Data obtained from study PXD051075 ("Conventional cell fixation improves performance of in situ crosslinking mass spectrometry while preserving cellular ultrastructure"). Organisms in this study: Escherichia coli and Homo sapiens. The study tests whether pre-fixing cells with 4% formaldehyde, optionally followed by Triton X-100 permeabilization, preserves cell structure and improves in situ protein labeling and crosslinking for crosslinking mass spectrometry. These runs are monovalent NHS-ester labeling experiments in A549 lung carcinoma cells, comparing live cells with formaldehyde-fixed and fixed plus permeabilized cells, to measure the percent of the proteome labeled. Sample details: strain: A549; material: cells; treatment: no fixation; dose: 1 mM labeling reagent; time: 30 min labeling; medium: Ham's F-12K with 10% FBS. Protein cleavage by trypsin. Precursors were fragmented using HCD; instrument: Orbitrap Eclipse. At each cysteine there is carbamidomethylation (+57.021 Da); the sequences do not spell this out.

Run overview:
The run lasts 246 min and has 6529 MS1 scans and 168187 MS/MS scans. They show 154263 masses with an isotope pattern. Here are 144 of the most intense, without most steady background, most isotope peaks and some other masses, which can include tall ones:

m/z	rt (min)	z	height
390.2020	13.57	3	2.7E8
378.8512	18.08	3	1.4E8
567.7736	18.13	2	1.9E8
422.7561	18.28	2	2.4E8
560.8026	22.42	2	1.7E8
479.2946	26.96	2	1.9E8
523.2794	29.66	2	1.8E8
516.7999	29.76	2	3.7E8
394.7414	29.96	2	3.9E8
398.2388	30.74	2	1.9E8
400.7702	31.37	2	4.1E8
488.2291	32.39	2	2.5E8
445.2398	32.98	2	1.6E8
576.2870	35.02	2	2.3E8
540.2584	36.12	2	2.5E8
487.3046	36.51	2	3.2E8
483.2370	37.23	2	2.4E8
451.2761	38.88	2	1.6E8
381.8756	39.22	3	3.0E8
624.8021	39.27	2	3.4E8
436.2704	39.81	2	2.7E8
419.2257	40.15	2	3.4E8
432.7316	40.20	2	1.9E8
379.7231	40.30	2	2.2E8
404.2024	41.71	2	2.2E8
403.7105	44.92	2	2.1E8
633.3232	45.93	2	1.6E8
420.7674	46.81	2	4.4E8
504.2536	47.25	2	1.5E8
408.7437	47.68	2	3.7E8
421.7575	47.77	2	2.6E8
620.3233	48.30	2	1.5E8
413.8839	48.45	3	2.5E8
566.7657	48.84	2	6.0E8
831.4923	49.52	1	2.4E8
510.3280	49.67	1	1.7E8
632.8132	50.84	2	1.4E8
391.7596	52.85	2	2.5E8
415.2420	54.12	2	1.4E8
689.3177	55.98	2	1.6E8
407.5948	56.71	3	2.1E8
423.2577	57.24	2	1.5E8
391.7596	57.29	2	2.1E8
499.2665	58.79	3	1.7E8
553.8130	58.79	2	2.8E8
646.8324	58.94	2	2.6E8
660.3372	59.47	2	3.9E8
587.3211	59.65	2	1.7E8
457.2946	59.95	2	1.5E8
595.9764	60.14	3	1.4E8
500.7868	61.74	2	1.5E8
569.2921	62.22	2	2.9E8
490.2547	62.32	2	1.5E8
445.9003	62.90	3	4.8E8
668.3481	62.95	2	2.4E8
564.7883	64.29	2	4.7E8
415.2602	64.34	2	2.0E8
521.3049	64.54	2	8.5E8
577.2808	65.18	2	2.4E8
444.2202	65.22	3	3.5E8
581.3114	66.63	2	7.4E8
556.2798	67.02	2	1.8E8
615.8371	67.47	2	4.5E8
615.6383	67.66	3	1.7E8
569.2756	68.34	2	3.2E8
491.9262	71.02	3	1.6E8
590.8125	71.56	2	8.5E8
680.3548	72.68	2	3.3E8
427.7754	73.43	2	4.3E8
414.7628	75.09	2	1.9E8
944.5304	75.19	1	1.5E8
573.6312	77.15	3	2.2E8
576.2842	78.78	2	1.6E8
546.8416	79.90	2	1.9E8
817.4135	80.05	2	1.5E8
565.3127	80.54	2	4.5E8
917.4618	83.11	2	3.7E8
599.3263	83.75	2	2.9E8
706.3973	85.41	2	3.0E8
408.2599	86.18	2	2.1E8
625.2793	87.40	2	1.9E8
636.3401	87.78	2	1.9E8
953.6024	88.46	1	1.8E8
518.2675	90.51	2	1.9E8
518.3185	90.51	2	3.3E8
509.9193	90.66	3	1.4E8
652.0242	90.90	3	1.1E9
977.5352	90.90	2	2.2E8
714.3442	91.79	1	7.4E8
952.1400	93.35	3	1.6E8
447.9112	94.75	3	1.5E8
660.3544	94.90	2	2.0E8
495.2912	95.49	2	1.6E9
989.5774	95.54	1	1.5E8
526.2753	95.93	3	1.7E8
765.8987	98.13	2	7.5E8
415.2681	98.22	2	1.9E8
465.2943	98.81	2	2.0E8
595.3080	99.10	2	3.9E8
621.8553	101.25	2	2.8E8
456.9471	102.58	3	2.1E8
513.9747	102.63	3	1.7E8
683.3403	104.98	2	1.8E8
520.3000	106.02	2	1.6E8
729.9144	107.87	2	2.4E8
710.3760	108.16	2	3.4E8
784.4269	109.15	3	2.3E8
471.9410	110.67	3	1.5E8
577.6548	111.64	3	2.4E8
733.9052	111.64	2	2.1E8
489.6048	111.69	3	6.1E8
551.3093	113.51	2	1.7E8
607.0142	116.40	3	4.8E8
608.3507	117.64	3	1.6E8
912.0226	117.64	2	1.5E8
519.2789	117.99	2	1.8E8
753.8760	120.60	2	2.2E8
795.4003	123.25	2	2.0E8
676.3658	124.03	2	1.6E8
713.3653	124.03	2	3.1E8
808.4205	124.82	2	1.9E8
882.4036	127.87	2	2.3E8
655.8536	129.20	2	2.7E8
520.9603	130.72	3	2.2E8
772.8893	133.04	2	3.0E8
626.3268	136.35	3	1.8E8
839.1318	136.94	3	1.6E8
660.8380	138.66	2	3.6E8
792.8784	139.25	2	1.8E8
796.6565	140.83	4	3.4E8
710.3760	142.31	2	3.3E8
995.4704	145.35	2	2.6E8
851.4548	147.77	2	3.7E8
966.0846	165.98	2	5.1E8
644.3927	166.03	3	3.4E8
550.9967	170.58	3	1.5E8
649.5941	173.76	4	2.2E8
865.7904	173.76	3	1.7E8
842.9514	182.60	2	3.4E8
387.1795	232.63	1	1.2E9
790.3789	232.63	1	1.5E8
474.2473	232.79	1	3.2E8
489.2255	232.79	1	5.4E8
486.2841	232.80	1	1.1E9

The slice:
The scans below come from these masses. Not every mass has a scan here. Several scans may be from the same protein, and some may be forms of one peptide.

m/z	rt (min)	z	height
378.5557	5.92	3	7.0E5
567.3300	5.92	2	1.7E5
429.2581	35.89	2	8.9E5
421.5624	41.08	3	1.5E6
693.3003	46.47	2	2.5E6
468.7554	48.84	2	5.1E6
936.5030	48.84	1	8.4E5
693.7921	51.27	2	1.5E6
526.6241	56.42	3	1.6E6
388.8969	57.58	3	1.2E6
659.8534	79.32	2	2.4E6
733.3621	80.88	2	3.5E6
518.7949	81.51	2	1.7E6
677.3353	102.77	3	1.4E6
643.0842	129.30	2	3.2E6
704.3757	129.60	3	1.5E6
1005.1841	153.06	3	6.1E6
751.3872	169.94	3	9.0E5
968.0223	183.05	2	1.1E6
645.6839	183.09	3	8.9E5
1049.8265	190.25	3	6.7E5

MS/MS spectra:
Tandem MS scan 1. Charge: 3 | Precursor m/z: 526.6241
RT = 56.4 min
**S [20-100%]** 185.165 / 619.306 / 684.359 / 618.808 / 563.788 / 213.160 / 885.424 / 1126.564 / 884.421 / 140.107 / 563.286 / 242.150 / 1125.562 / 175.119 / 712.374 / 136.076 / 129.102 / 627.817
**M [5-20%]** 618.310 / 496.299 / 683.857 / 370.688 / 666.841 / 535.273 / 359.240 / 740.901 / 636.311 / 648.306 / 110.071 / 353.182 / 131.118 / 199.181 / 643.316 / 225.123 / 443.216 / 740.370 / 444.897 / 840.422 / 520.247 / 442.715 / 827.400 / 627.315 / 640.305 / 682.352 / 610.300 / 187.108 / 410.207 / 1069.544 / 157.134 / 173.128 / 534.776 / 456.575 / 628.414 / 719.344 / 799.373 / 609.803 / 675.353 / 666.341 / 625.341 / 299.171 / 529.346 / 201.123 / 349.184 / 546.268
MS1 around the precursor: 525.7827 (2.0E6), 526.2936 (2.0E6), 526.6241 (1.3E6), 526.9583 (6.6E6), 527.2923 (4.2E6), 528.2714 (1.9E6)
Candidate sequences:
  LRAEPDHMVLGK(prop)R (confidence 0.40)
  another sequence or form (confidence 0.60)
Identified fragments: imm. H (110.071), y1 (175.119), y2 (359.240), b7++ (410.207), y4 (529.346), y5 (628.414), b6 (682.352)

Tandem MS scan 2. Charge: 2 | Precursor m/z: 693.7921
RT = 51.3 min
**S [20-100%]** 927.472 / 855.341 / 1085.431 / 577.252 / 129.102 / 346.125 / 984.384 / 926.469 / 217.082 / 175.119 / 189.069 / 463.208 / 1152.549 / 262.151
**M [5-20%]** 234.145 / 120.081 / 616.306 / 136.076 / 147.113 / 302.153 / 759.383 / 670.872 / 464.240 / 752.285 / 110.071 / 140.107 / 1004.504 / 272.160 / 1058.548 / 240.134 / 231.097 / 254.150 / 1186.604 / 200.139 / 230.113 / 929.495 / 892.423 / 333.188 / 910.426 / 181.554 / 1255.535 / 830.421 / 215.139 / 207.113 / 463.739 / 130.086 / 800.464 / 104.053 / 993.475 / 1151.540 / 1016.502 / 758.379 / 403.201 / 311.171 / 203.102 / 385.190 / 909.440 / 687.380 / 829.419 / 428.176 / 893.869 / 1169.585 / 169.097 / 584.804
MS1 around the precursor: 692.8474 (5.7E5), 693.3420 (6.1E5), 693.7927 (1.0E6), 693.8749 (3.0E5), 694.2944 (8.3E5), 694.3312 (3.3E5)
Candidate sequences:
  MGITEYN(deam)NQCR (confidence 0.95)
Identified fragments: imm. M (104.053), imm. Y (136.076), y1 (175.119), b2 (189.069), int GIT-H2O (254.150), int GIT (272.160), b3 (302.153), b4-H2O (385.190), b4 (403.201), y6++ (428.176), y3 (463.208), y4 (577.252), y6 (855.341), y7 (984.384), y8 (1085.431), y10 (1255.535)

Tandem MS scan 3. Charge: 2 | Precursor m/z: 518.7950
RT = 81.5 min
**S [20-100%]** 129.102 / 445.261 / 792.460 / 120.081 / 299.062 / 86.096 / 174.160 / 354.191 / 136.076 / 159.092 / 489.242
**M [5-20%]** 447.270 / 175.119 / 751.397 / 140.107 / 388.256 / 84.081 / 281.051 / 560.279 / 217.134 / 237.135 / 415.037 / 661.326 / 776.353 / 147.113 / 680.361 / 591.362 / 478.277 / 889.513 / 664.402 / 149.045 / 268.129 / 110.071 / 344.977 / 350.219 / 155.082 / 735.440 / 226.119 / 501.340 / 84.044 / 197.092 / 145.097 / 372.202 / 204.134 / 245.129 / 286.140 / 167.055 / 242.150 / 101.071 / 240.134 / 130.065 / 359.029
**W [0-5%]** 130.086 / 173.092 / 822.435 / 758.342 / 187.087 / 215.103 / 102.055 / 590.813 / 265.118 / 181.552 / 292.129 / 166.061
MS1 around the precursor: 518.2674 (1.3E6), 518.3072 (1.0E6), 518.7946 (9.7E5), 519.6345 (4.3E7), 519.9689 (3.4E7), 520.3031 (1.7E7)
Candidate sequences:
  FPGAYLK(prop)GK (confidence 0.90)
Identified fragments: imm. K-NH3 (84.081), imm. L/I (86.096), imm. F (120.081), y1-H2O (129.102), y1-NH3 (130.086), imm. Y (136.076), y1 (147.113), y2 (204.134), a2 (217.134), int PGA (226.119), b2 (245.129), int GAY (292.129), y3 (388.256), y8++ (445.261), y4 (501.340), y5 (664.402), y6 (735.440), y7 (792.460), y8 (889.513)

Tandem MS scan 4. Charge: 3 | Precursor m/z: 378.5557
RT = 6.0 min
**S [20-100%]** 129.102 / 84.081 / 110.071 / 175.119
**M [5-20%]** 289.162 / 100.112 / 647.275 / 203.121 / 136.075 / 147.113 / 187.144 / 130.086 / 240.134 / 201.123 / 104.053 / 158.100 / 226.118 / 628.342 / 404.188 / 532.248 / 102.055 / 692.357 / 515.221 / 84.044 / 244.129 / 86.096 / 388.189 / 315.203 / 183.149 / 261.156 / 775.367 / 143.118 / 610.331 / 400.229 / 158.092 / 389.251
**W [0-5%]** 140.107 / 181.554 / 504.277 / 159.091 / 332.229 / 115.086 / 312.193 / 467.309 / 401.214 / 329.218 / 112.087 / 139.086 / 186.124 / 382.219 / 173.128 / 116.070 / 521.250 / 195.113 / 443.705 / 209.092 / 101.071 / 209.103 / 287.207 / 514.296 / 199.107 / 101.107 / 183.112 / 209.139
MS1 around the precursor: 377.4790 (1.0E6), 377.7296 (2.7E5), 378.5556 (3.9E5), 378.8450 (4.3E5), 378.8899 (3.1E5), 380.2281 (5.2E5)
Candidate sequences:
  KVTLSTDKNK (confidence 0.90)
Identified fragments: imm. K-NH3 (84.081), imm. L/I (86.096), a1 (101.107), y1-H2O (129.102), y1-NH3 (130.086), y1 (147.113), y2-NH3 (244.129), y2 (261.156), b3-NH3 (312.193), b3 (329.218), y3 (389.251), y4 (504.277), y6 (692.357)

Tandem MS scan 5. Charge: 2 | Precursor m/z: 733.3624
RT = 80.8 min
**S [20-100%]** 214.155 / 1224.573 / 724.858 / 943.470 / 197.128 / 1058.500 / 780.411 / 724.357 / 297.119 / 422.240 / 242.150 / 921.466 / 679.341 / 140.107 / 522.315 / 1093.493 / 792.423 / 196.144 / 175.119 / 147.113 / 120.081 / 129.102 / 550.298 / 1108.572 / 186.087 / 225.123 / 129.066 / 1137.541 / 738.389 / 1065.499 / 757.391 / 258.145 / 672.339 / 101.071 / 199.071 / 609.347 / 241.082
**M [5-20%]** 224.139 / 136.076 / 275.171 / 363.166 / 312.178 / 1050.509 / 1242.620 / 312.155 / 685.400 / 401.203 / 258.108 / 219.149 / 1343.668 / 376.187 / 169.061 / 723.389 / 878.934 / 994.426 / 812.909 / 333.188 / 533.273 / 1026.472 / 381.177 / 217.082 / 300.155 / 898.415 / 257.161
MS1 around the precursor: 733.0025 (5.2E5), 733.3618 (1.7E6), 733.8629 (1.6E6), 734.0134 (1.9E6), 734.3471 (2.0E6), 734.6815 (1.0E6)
Candidate sequences:
  QLSSEELEQFQK (confidence 0.99)
Identified fragments: a1 (101.071), imm. F (120.081), y1-H2O (129.102), y1 (147.113), int SE-H2O (199.071), a2 (214.155), int SE (217.082), b2-H2O (224.139), b2-NH3 (225.123), b2 (242.150), y2-H2O (257.161), int EQ (258.108), y2-NH3 (258.145), y2 (275.171), b3-NH3 (312.155), y3 (422.240), y4-NH3 (533.273), y4 (550.298), y5 (679.341), precursor-H2O++ (724.357), precursor-H2O++ iso1 (724.858), y6 (792.423), b8-H2O (898.415), y7 (921.466), b9-H2O (1026.472), y8 (1050.509), y9 (1137.541), y10 (1224.573)

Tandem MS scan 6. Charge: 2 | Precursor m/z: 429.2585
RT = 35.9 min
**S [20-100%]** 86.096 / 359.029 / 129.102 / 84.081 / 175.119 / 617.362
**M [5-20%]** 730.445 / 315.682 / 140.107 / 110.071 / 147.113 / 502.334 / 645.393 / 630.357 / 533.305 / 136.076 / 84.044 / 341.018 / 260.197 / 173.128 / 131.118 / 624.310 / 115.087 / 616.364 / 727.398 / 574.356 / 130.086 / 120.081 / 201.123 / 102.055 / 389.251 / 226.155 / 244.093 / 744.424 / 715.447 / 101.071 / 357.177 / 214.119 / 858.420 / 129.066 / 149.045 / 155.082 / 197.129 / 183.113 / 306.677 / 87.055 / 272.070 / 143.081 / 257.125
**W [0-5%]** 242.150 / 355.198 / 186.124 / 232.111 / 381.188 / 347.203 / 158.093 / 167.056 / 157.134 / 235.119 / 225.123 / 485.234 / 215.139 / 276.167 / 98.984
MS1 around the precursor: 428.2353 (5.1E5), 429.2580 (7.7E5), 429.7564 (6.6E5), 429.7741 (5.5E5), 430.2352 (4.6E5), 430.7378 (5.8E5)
Candidate sequences:
  LQNEILK (confidence 0.75)
  another sequence or form (confidence 0.25)
Identified fragments: imm. E-H2O (84.044), imm. K-NH3 (84.081), imm. L/I (86.096), imm. N (87.055), imm. Q (101.071), imm. E (102.055), y1-H2O (129.102), y1-NH3 (130.086), y1 (147.113), b2-NH3 (225.123), b2 (242.150), y2 (260.197), int NEI (357.177), b4 (485.234), y5 (616.364), y6-NH3 (727.398), y6 (744.424)

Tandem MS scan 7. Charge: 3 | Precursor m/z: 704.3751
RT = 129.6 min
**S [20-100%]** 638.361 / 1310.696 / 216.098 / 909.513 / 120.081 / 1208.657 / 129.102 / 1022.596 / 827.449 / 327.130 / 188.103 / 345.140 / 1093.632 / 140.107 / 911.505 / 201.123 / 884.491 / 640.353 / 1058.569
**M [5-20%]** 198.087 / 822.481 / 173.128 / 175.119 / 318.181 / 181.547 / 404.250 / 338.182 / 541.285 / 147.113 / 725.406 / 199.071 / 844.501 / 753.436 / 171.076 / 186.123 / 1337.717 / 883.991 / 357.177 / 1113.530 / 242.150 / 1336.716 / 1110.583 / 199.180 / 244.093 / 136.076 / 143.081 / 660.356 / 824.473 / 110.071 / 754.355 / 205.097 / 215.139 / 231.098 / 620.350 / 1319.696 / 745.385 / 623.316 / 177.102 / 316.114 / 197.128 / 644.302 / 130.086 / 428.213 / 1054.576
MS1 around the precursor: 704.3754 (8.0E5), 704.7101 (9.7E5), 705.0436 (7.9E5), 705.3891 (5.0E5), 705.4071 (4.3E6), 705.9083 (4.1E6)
Candidate sequences:
  NTEIGFLQDALSK(prop)PHGTVK (confidence 0.90)
Identified fragments: imm. H (110.071), imm. F (120.081), y1-H2O (129.102), y1-NH3 (130.086), y1 (147.113), int LS-CO (173.128), int GF-CO (177.102), a2 (188.103), b2-H2O (198.087), b2-NH3 (199.071), int LS (201.123), int GF (205.097), b2 (216.098), int TE (231.098), int LQ (242.150), int QD (244.093), int IGF (318.181), b3-H2O (327.130), b3 (345.140), int LQD (357.177), y4 (404.250), int LQDA (428.213), y6-H2O (620.350), y6 (638.361), b6-H2O (644.302), y12-NH3++ (660.356), y13++ (725.406), y7 (822.481), y15++ (827.449), y16++ (883.991), y16++ iso1 (884.491), y8 (909.513), y9 (1022.596), y10 (1093.632), y11 (1208.657), y12-NH3 (1319.696), y12 (1336.716), y12 iso1 (1337.717)

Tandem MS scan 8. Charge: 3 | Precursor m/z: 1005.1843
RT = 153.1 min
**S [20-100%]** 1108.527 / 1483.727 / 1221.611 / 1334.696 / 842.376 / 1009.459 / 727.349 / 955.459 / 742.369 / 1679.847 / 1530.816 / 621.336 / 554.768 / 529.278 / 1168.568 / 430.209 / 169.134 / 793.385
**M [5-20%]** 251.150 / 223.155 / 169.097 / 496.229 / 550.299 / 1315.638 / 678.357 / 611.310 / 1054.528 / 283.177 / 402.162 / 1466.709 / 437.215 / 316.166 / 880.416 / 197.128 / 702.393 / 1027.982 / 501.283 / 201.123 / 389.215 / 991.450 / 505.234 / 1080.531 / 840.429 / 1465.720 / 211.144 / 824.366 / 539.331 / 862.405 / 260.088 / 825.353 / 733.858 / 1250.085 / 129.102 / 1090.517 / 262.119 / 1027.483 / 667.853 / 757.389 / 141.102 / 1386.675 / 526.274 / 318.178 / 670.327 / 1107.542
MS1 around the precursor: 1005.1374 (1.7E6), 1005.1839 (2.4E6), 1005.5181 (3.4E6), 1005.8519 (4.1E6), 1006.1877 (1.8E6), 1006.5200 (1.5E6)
Candidate sequences:
  (ac)-MVSNPVHGLPFLPGTSFKDSTKTAFHR (confidence 0.60)
  another sequence or form (confidence 0.40)
Identified fragments: y5++ (316.166), b11++ (611.310), b12++ (667.853), b6 (670.327), y15++ (840.429), b11 (1221.611), b12 (1334.696), y15 (1679.847)
Probably co-isolated: SGDAAIVDMVPGKPM(ox)CVESFSDYPPLGR, 3+, precursor 1004.47. Ions: b3 (260.088), b5 (402.162), y5 (539.331), y6 (702.393)

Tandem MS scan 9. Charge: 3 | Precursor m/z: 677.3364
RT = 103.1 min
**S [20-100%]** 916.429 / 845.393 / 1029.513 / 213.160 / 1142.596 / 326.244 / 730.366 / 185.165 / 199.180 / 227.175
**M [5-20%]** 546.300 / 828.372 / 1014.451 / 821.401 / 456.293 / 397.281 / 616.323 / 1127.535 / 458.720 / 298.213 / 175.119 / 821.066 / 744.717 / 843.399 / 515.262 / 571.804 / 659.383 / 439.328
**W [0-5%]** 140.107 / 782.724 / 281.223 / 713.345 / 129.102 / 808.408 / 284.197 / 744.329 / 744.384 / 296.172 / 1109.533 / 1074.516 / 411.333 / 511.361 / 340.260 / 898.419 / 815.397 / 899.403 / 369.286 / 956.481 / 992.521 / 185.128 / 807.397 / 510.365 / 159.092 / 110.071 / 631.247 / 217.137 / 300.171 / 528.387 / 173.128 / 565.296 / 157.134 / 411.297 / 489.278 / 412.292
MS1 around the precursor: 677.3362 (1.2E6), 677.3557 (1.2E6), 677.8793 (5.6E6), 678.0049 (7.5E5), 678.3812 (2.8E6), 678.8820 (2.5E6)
Candidate sequences:
  SQHYDLVLN(deam)GNEIGGGSIR (confidence 0.50)
  SQHYDLVLNGN(deam)EIGGGSIR (confidence 0.35)
These differ only in where the modification sits.
Identified fragments (best match): imm. H (110.071), y1 (175.119), y5 (489.278), y6 (546.300), b5 (631.247), y7 (659.383), b6 (744.329), b7 (843.399), b8 (956.481), y11 (1074.516)

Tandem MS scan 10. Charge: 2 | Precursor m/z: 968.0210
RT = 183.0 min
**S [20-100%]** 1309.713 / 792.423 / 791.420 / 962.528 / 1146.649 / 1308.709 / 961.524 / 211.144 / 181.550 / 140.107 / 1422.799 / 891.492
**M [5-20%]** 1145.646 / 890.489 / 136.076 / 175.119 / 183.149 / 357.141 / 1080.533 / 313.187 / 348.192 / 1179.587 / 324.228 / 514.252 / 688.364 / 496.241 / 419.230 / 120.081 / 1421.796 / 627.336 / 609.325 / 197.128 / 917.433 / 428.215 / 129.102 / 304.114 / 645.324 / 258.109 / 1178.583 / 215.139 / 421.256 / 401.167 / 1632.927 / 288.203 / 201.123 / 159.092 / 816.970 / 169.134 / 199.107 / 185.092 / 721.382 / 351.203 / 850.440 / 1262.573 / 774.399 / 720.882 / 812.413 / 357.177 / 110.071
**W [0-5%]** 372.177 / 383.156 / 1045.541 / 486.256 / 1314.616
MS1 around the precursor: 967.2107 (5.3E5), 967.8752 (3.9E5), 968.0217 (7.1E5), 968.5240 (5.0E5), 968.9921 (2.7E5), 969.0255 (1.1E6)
Candidate sequences:
  SDTPLIYK(prop)AVPSWFVR (confidence 0.90)
Identified fragments: imm. F (120.081), imm. Y (136.076), imm. W (159.092), y1 (175.119), b3 (304.114), int PLI (324.228), b4-H2O (383.156), b4 (401.167), int YK(prop)A (419.230), y3 (421.256), a5 (486.256), b5-H2O (496.241), b5 (514.252), b6-H2O (609.325), b6 (627.336), y6-NH3 (774.399), y6 (791.420), y7 (890.489), y8 (961.524), y9 (1145.646), y10 (1308.709), y11 (1421.796)

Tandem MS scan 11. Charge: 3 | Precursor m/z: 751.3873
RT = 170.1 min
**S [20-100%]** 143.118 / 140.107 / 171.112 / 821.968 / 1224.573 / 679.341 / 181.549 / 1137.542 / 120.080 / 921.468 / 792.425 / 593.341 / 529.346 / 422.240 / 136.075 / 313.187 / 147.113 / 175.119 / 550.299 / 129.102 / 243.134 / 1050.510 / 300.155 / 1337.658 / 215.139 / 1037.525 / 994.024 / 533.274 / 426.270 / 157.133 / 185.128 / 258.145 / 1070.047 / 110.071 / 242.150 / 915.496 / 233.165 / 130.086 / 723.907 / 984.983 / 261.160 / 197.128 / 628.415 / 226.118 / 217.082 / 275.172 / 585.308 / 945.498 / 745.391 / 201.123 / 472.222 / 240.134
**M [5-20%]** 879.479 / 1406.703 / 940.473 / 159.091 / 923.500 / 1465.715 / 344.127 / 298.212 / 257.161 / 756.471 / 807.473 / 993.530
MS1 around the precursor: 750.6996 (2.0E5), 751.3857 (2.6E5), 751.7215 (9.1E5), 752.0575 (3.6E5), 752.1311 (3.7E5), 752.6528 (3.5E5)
Against scan 5, the neutral mass is about 786.43 Da heavier. Recurring here: that scan's y3, y4, y5, y6, y7, y8, y9 and y10.
Candidate sequences:
  AVMTSIK(prop)QLSSEELEQFQK (confidence 0.90)
Identified fragments: imm. F (120.080), y1-H2O (129.102), y1-NH3 (130.086), a2 (143.118), y1 (147.113), b2 (171.112), int SI (201.123), int EL-CO (215.139), int SE (217.082), int QL (242.150), int EL (243.134), y2-H2O (257.161), y2-NH3 (258.145), y2 (275.172), int IK(prop) (298.212), int K(prop)Q (313.187), y3 (422.240), int IK(prop)Q (426.270), b5-H2O (472.222), y4-NH3 (533.274), y4 (550.299), b6-H2O (585.308), y5 (679.341), precursor-H2O+++ (745.391), y6 (792.425), b8 (915.496), y7 (921.468), y8 (1050.510), y9 (1137.542), y10 (1224.573), y11 (1337.658), y12 (1465.715)

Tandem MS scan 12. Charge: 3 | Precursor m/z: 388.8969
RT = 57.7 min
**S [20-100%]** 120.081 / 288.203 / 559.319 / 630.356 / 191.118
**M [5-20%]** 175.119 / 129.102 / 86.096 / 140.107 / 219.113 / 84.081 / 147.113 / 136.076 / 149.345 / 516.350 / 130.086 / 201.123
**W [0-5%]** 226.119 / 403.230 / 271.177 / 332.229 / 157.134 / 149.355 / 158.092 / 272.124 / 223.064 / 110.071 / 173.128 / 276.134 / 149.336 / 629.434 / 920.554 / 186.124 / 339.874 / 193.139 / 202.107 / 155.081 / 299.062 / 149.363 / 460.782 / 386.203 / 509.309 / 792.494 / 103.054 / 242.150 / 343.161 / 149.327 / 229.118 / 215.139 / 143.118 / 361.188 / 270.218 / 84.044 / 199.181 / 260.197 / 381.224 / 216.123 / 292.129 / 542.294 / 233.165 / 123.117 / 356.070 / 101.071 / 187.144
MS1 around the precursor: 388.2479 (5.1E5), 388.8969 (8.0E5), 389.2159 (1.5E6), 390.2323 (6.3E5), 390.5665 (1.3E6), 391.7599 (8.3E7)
Compared with scan 3, this peptide measures about 128.09 Da heavier. Shared peaks include scan 3's y1. Shifted by that mass: scan 3's y2 to 332.229 (y3 here), y3 to 516.350 (y4 here), y4 to 629.434 (y5 here), y5 to 792.494 (y6 here), y7 to 920.554 (y8 here).
Candidate sequences:
  FPGAYLK(prop)GKK (confidence 0.70)
  another sequence or form (confidence 0.30)
Identified fragments: imm. K-NH3 (84.081), imm. L/I (86.096), imm. F (120.081), y1-H2O (129.102), y1-NH3 (130.086), imm. Y (136.076), y1 (147.113), int PGA (226.119), int GAY (292.129), y3 (332.229), y9+++ (339.874), y8++ (460.782), y9++ (509.309), y4 (516.350), y5 (629.434), y6 (792.494), y8 (920.554)

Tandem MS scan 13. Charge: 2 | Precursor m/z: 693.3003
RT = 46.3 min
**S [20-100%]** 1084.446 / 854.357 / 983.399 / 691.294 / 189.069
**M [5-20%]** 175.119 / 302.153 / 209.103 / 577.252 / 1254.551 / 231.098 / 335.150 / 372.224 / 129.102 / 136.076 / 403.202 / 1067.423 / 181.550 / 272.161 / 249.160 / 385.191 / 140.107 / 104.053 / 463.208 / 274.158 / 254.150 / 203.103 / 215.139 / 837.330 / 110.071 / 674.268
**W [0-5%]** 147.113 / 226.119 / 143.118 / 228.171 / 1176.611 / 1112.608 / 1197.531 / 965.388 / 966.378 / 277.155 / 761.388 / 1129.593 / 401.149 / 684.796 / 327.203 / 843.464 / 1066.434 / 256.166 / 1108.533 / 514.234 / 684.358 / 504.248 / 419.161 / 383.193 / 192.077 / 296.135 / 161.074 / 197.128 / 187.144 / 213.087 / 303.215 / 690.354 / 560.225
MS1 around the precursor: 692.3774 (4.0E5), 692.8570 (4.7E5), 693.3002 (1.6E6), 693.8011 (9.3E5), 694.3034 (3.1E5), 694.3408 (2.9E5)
Compared with scan 2, the neutral mass is about 0.98 Da lighter. Recurring here: that scan's b2, b3, b4, y1, y3 and y4. Shifted by that mass: scan 2's y6 to 854.357, y7 to 983.399, y8 to 1084.446, y10 to 1254.551.
Candidate sequences:
  MGITEYNNQCR (confidence 0.99)
Identified fragments: imm. M (104.053), imm. Y (136.076), a2 (161.074), y1 (175.119), int IT-CO (187.144), b2 (189.069), int IT-H2O (197.128), int TE-CO (203.103), int TE-H2O (213.087), int IT (215.139), int TE (231.098), int GIT-H2O (254.150), int GIT (272.161), a3 (274.158), b3 (302.153), y2 (335.150), b4-H2O (385.191), b4 (403.202), y3 (463.208), b5-H2O (514.234), y4-NH3 (560.225), y4 (577.252), y5-NH3 (674.268), y5 (691.294), y6-NH3 (837.330), y6 (854.357), y7-H2O (965.388), y7-NH3 (966.378), y7 (983.399), y8-H2O (1066.434), y8-NH3 (1067.423), y8 (1084.446), y9 (1197.531), y10 (1254.551)

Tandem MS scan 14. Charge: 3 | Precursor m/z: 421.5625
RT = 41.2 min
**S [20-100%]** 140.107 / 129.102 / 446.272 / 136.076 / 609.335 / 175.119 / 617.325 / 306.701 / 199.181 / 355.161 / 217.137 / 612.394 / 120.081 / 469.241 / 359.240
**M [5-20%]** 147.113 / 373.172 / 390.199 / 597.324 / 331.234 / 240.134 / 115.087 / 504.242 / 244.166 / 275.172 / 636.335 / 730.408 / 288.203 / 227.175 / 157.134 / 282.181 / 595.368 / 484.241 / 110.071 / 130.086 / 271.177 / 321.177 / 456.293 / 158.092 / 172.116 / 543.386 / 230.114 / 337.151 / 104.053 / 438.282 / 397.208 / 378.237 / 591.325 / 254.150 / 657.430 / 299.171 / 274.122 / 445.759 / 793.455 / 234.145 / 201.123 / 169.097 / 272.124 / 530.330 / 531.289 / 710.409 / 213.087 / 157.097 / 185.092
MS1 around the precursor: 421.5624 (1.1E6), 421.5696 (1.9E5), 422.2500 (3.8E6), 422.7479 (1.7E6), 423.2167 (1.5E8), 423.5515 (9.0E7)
Candidate sequences:
  EKDPK(prop)YSALR (confidence 0.90)
Identified fragments: imm. Y (136.076), y1-NH3 (158.092), y1 (175.119), b2-H2O (240.134), y2-NH3 (271.177), y2 (288.203), b3-H2O (355.161), y3 (359.240), b3 (373.172), int DPK(prop) (397.208), y7++ (445.759), y4 (446.272), y5-H2O (591.325), y5 (609.335), b5-H2O (636.335), y6 (793.455)

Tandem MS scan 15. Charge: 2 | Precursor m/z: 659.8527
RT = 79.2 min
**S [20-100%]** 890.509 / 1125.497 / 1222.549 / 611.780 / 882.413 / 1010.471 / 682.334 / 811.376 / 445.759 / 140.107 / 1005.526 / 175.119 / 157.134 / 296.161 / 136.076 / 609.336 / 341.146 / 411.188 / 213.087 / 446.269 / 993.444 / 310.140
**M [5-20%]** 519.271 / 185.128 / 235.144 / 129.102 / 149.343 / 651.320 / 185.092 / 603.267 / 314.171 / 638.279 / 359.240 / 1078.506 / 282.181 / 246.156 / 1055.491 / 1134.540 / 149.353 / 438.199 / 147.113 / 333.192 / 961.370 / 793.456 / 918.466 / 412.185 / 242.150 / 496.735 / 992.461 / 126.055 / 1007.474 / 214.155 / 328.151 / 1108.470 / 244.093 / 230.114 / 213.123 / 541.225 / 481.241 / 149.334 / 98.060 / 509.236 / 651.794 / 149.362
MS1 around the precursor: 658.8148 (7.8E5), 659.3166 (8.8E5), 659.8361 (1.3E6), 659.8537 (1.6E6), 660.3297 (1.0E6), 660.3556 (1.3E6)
Relative to scan 14, this peptide measures about 56.03 Da heavier. Shared peaks include scan 14's y1, y3, y4, y5, y6 and y7++.
Candidate sequences:
  EK(prop)DPK(prop)YSALR (confidence 0.90)
Identified fragments: imm. Y (136.076), y1 (175.119), b2-H2O (296.161), b2 (314.171), y3 (359.240), b3-H2O (411.188), y7++ (445.759), y4 (446.269), y5 (609.336), y6 (793.456), y7 (890.509)

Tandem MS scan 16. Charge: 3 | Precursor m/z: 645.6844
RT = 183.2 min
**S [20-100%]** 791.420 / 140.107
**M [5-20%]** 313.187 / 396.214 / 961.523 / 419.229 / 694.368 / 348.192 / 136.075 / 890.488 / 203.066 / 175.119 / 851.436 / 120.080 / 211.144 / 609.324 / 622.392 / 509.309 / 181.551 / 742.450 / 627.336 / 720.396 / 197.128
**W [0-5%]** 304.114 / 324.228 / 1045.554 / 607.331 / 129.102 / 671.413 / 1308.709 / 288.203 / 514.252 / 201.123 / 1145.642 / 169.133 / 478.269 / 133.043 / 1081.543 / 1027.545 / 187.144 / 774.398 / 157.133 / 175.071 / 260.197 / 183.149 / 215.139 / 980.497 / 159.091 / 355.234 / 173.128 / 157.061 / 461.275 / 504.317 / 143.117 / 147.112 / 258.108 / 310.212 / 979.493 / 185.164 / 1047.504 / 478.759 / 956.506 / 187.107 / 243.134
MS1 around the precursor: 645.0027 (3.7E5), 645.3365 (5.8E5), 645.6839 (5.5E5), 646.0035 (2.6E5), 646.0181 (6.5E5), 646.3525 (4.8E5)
The same neutral mass as scan 10, at another charge and at about the same time. The peaks in common include that scan's b5, b6, y1, y6, y7, y8, y9 and y10.
Candidate sequences:
  SDTPLIYK(prop)AVPSWFVR (confidence 0.90)
Identified fragments: imm. F (120.080), imm. Y (136.075), imm. W (159.091), int VP-CO (169.133), a2 (175.071), y1 (175.119), int PL-CO (183.149), int VP (197.128), b2 (203.066), int PL (211.144), b3 (304.114), int PLI (324.228), int YK(prop) (348.192), int K(prop)AV (355.234), y6++ (396.214), int YK(prop)A (419.229), int IYK(prop) (461.275), b8-H2O++ (478.759), b5 (514.252), y4 (607.331), b6-H2O (609.324), b6 (627.336), int PLIYK(prop) (671.413), y5 (694.368), int PLIYK(prop)A (742.450), y6-NH3 (774.398), y6 (791.420), y7 (890.488), b8-H2O (956.506), y8 (961.523), b9-H2O (1027.545), b9 (1045.554), y9 (1145.642), y10 (1308.709)

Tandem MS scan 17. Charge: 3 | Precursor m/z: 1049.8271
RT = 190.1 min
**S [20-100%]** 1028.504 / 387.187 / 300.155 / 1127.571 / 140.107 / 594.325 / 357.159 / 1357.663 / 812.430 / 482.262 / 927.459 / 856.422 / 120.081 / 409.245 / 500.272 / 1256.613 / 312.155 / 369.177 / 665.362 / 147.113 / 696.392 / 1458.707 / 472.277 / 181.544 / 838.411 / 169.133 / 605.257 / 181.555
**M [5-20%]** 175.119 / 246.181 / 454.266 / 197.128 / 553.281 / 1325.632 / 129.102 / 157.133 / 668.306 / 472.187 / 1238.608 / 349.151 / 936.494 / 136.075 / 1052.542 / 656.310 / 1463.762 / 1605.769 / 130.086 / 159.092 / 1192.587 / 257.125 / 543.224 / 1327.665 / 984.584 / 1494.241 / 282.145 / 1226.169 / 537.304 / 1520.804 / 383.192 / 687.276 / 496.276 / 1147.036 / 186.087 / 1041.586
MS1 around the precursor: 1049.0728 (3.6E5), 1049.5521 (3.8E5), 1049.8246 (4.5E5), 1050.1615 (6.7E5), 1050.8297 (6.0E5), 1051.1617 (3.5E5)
Candidate sequences:
  K(prop)DSLPVCPVDASGCFTTEVTDFAGQYVK (confidence 0.50)
  (prop)-KDSLPVCPVDASGCFTTEVTDFAGQYVK (confidence 0.40)
These differ only in where the modification sits.
Identified fragments (best match): imm. F (120.081), y1-H2O (129.102), y1-NH3 (130.086), imm. Y (136.075), y1 (147.113), a1 (157.133), int PV-CO (169.133), int GQ (186.087), int PV (197.128), y2 (246.181), int AGQ (257.125), b2-H2O (282.145), b2 (300.155), int PVD (312.155), int GQY (349.151), int PVC (357.159), b3-H2O (369.177), int PVDA (383.192), b3 (387.187), y3 (409.245), int CPVD (472.187), a4 (472.277), b4-H2O (482.262), b4 (500.272), y4 (537.304), int PVCPV (553.281), y5 (594.325), y6 (665.362), int PVCPVD (668.306), b6 (696.392), y7 (812.430), b7-H2O (838.411), b7 (856.422), y8 (927.459), y9 (1028.504), b9 (1052.542), y10 (1127.571), b11 (1238.608), y11 (1256.613), b12 (1325.632), y12 (1357.663), y13 (1458.707), y14 (1605.769)

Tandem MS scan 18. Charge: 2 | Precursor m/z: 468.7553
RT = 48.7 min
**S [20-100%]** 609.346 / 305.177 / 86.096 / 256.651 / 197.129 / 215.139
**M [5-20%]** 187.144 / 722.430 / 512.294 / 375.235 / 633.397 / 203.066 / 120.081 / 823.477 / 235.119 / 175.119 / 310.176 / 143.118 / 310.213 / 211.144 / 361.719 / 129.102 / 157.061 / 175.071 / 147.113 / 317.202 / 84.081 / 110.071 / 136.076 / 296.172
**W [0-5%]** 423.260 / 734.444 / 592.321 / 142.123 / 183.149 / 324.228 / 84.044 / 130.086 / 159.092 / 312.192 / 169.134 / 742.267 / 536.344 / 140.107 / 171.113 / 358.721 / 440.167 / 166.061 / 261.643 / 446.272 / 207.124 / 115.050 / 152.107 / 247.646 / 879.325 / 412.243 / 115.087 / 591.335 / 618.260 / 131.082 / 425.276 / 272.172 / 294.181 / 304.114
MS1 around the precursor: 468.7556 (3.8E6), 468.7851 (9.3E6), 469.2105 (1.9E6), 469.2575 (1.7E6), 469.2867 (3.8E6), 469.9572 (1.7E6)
Compared with scan 10, this peptide measures about 998.53 Da lighter. Recurring here: that scan's b3. Shifted by that mass: scan 10's y9 to 147.113 (y1 here), y10 to 310.176 (y2 here), y11 to 423.260 (y3 here).
Candidate sequences:
  SDTPLIYK (confidence 0.99)
Identified fragments: imm. K-NH3 (84.081), imm. L/I (86.096), y1-H2O (129.102), y1-NH3 (130.086), imm. Y (136.076), y1 (147.113), a2 (175.071), b2 (203.066), int TPL-H2O (294.181), b3 (304.114), y2 (310.176), int TPL (312.192), y5++ (317.202), int PLI (324.228), y6-H2O++ (358.721), y3 (423.260), y4 (536.344), y5 (633.397), y6 (734.444)
Probably co-isolated: LTLPHSIR, 2+, precursor 468.78. Ions: y1 (175.119), b2 (215.139), y3 (375.235), b4 (425.276), y4 (512.294), y5 (609.346), y6 (722.430), y7 (823.477)

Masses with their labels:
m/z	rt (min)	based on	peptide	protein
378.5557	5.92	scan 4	KVTLSTDKNK	IARS1
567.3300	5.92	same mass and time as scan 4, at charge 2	KVTLSTDKNK	IARS1
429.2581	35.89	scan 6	LQNEILK (uncertain)	-
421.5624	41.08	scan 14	EKDPK(prop)YSALR	TMEM205
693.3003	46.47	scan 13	MGITEYNNQCR	IARS1
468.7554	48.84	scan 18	SDTPLIYK	IARS1
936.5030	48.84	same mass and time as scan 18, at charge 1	SDTPLIYK	IARS1
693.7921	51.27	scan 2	MGITEYN(deam)NQCR	IARS1
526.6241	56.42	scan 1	LRAEPDHMVLGK(prop)R (only a guess)	IARS1, if the peptide is right
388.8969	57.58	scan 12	FPGAYLK(prop)GKK (uncertain)	IARS1, if the peptide is right
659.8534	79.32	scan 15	EK(prop)DPK(prop)YSALR	TMEM205
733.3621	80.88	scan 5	QLSSEELEQFQK	IARS1
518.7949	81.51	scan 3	FPGAYLK(prop)GK	IARS1
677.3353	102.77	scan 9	SQHYDLVLN(deam)GNEIGGGSIR (site uncertain)	DARS2
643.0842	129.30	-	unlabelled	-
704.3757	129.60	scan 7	NTEIGFLQDALSK(prop)PHGTVK	DARS2
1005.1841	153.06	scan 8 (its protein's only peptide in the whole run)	(ac)-MVSNPVHGLPFLPGTSFKDSTKTAFHR (uncertain)	EFHC1, if the peptide is right (rests on one peptide)
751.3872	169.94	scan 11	AVMTSIK(prop)QLSSEELEQFQK	IARS1
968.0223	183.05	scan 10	SDTPLIYK(prop)AVPSWFVR	IARS1
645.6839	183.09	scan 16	SDTPLIYK(prop)AVPSWFVR	IARS1
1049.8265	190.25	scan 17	K(prop)DSLPVCPVDASGCFTTEVTDFAGQYVK (site uncertain)	IARS1

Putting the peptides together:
- Scans 2, 3, 4, 5, 10, 11, 13, 16, 17 and 18: 8 peptides of Isoleucine--tRNA ligase, cytoplasmic (IARS1, P41252). These scans cover residues 111-121, 279-287, 344-371, 403-418, 878-887 and 911-929 of its 1262 residues. Scans 1 and 12 may belong here too.
- Scans 7 and 9: 2 peptides of Aspartate--tRNA ligase, mitochondrial (DARS2, Q6PI48). These scans cover residues 350-368 and 524-542 of its 645 residues.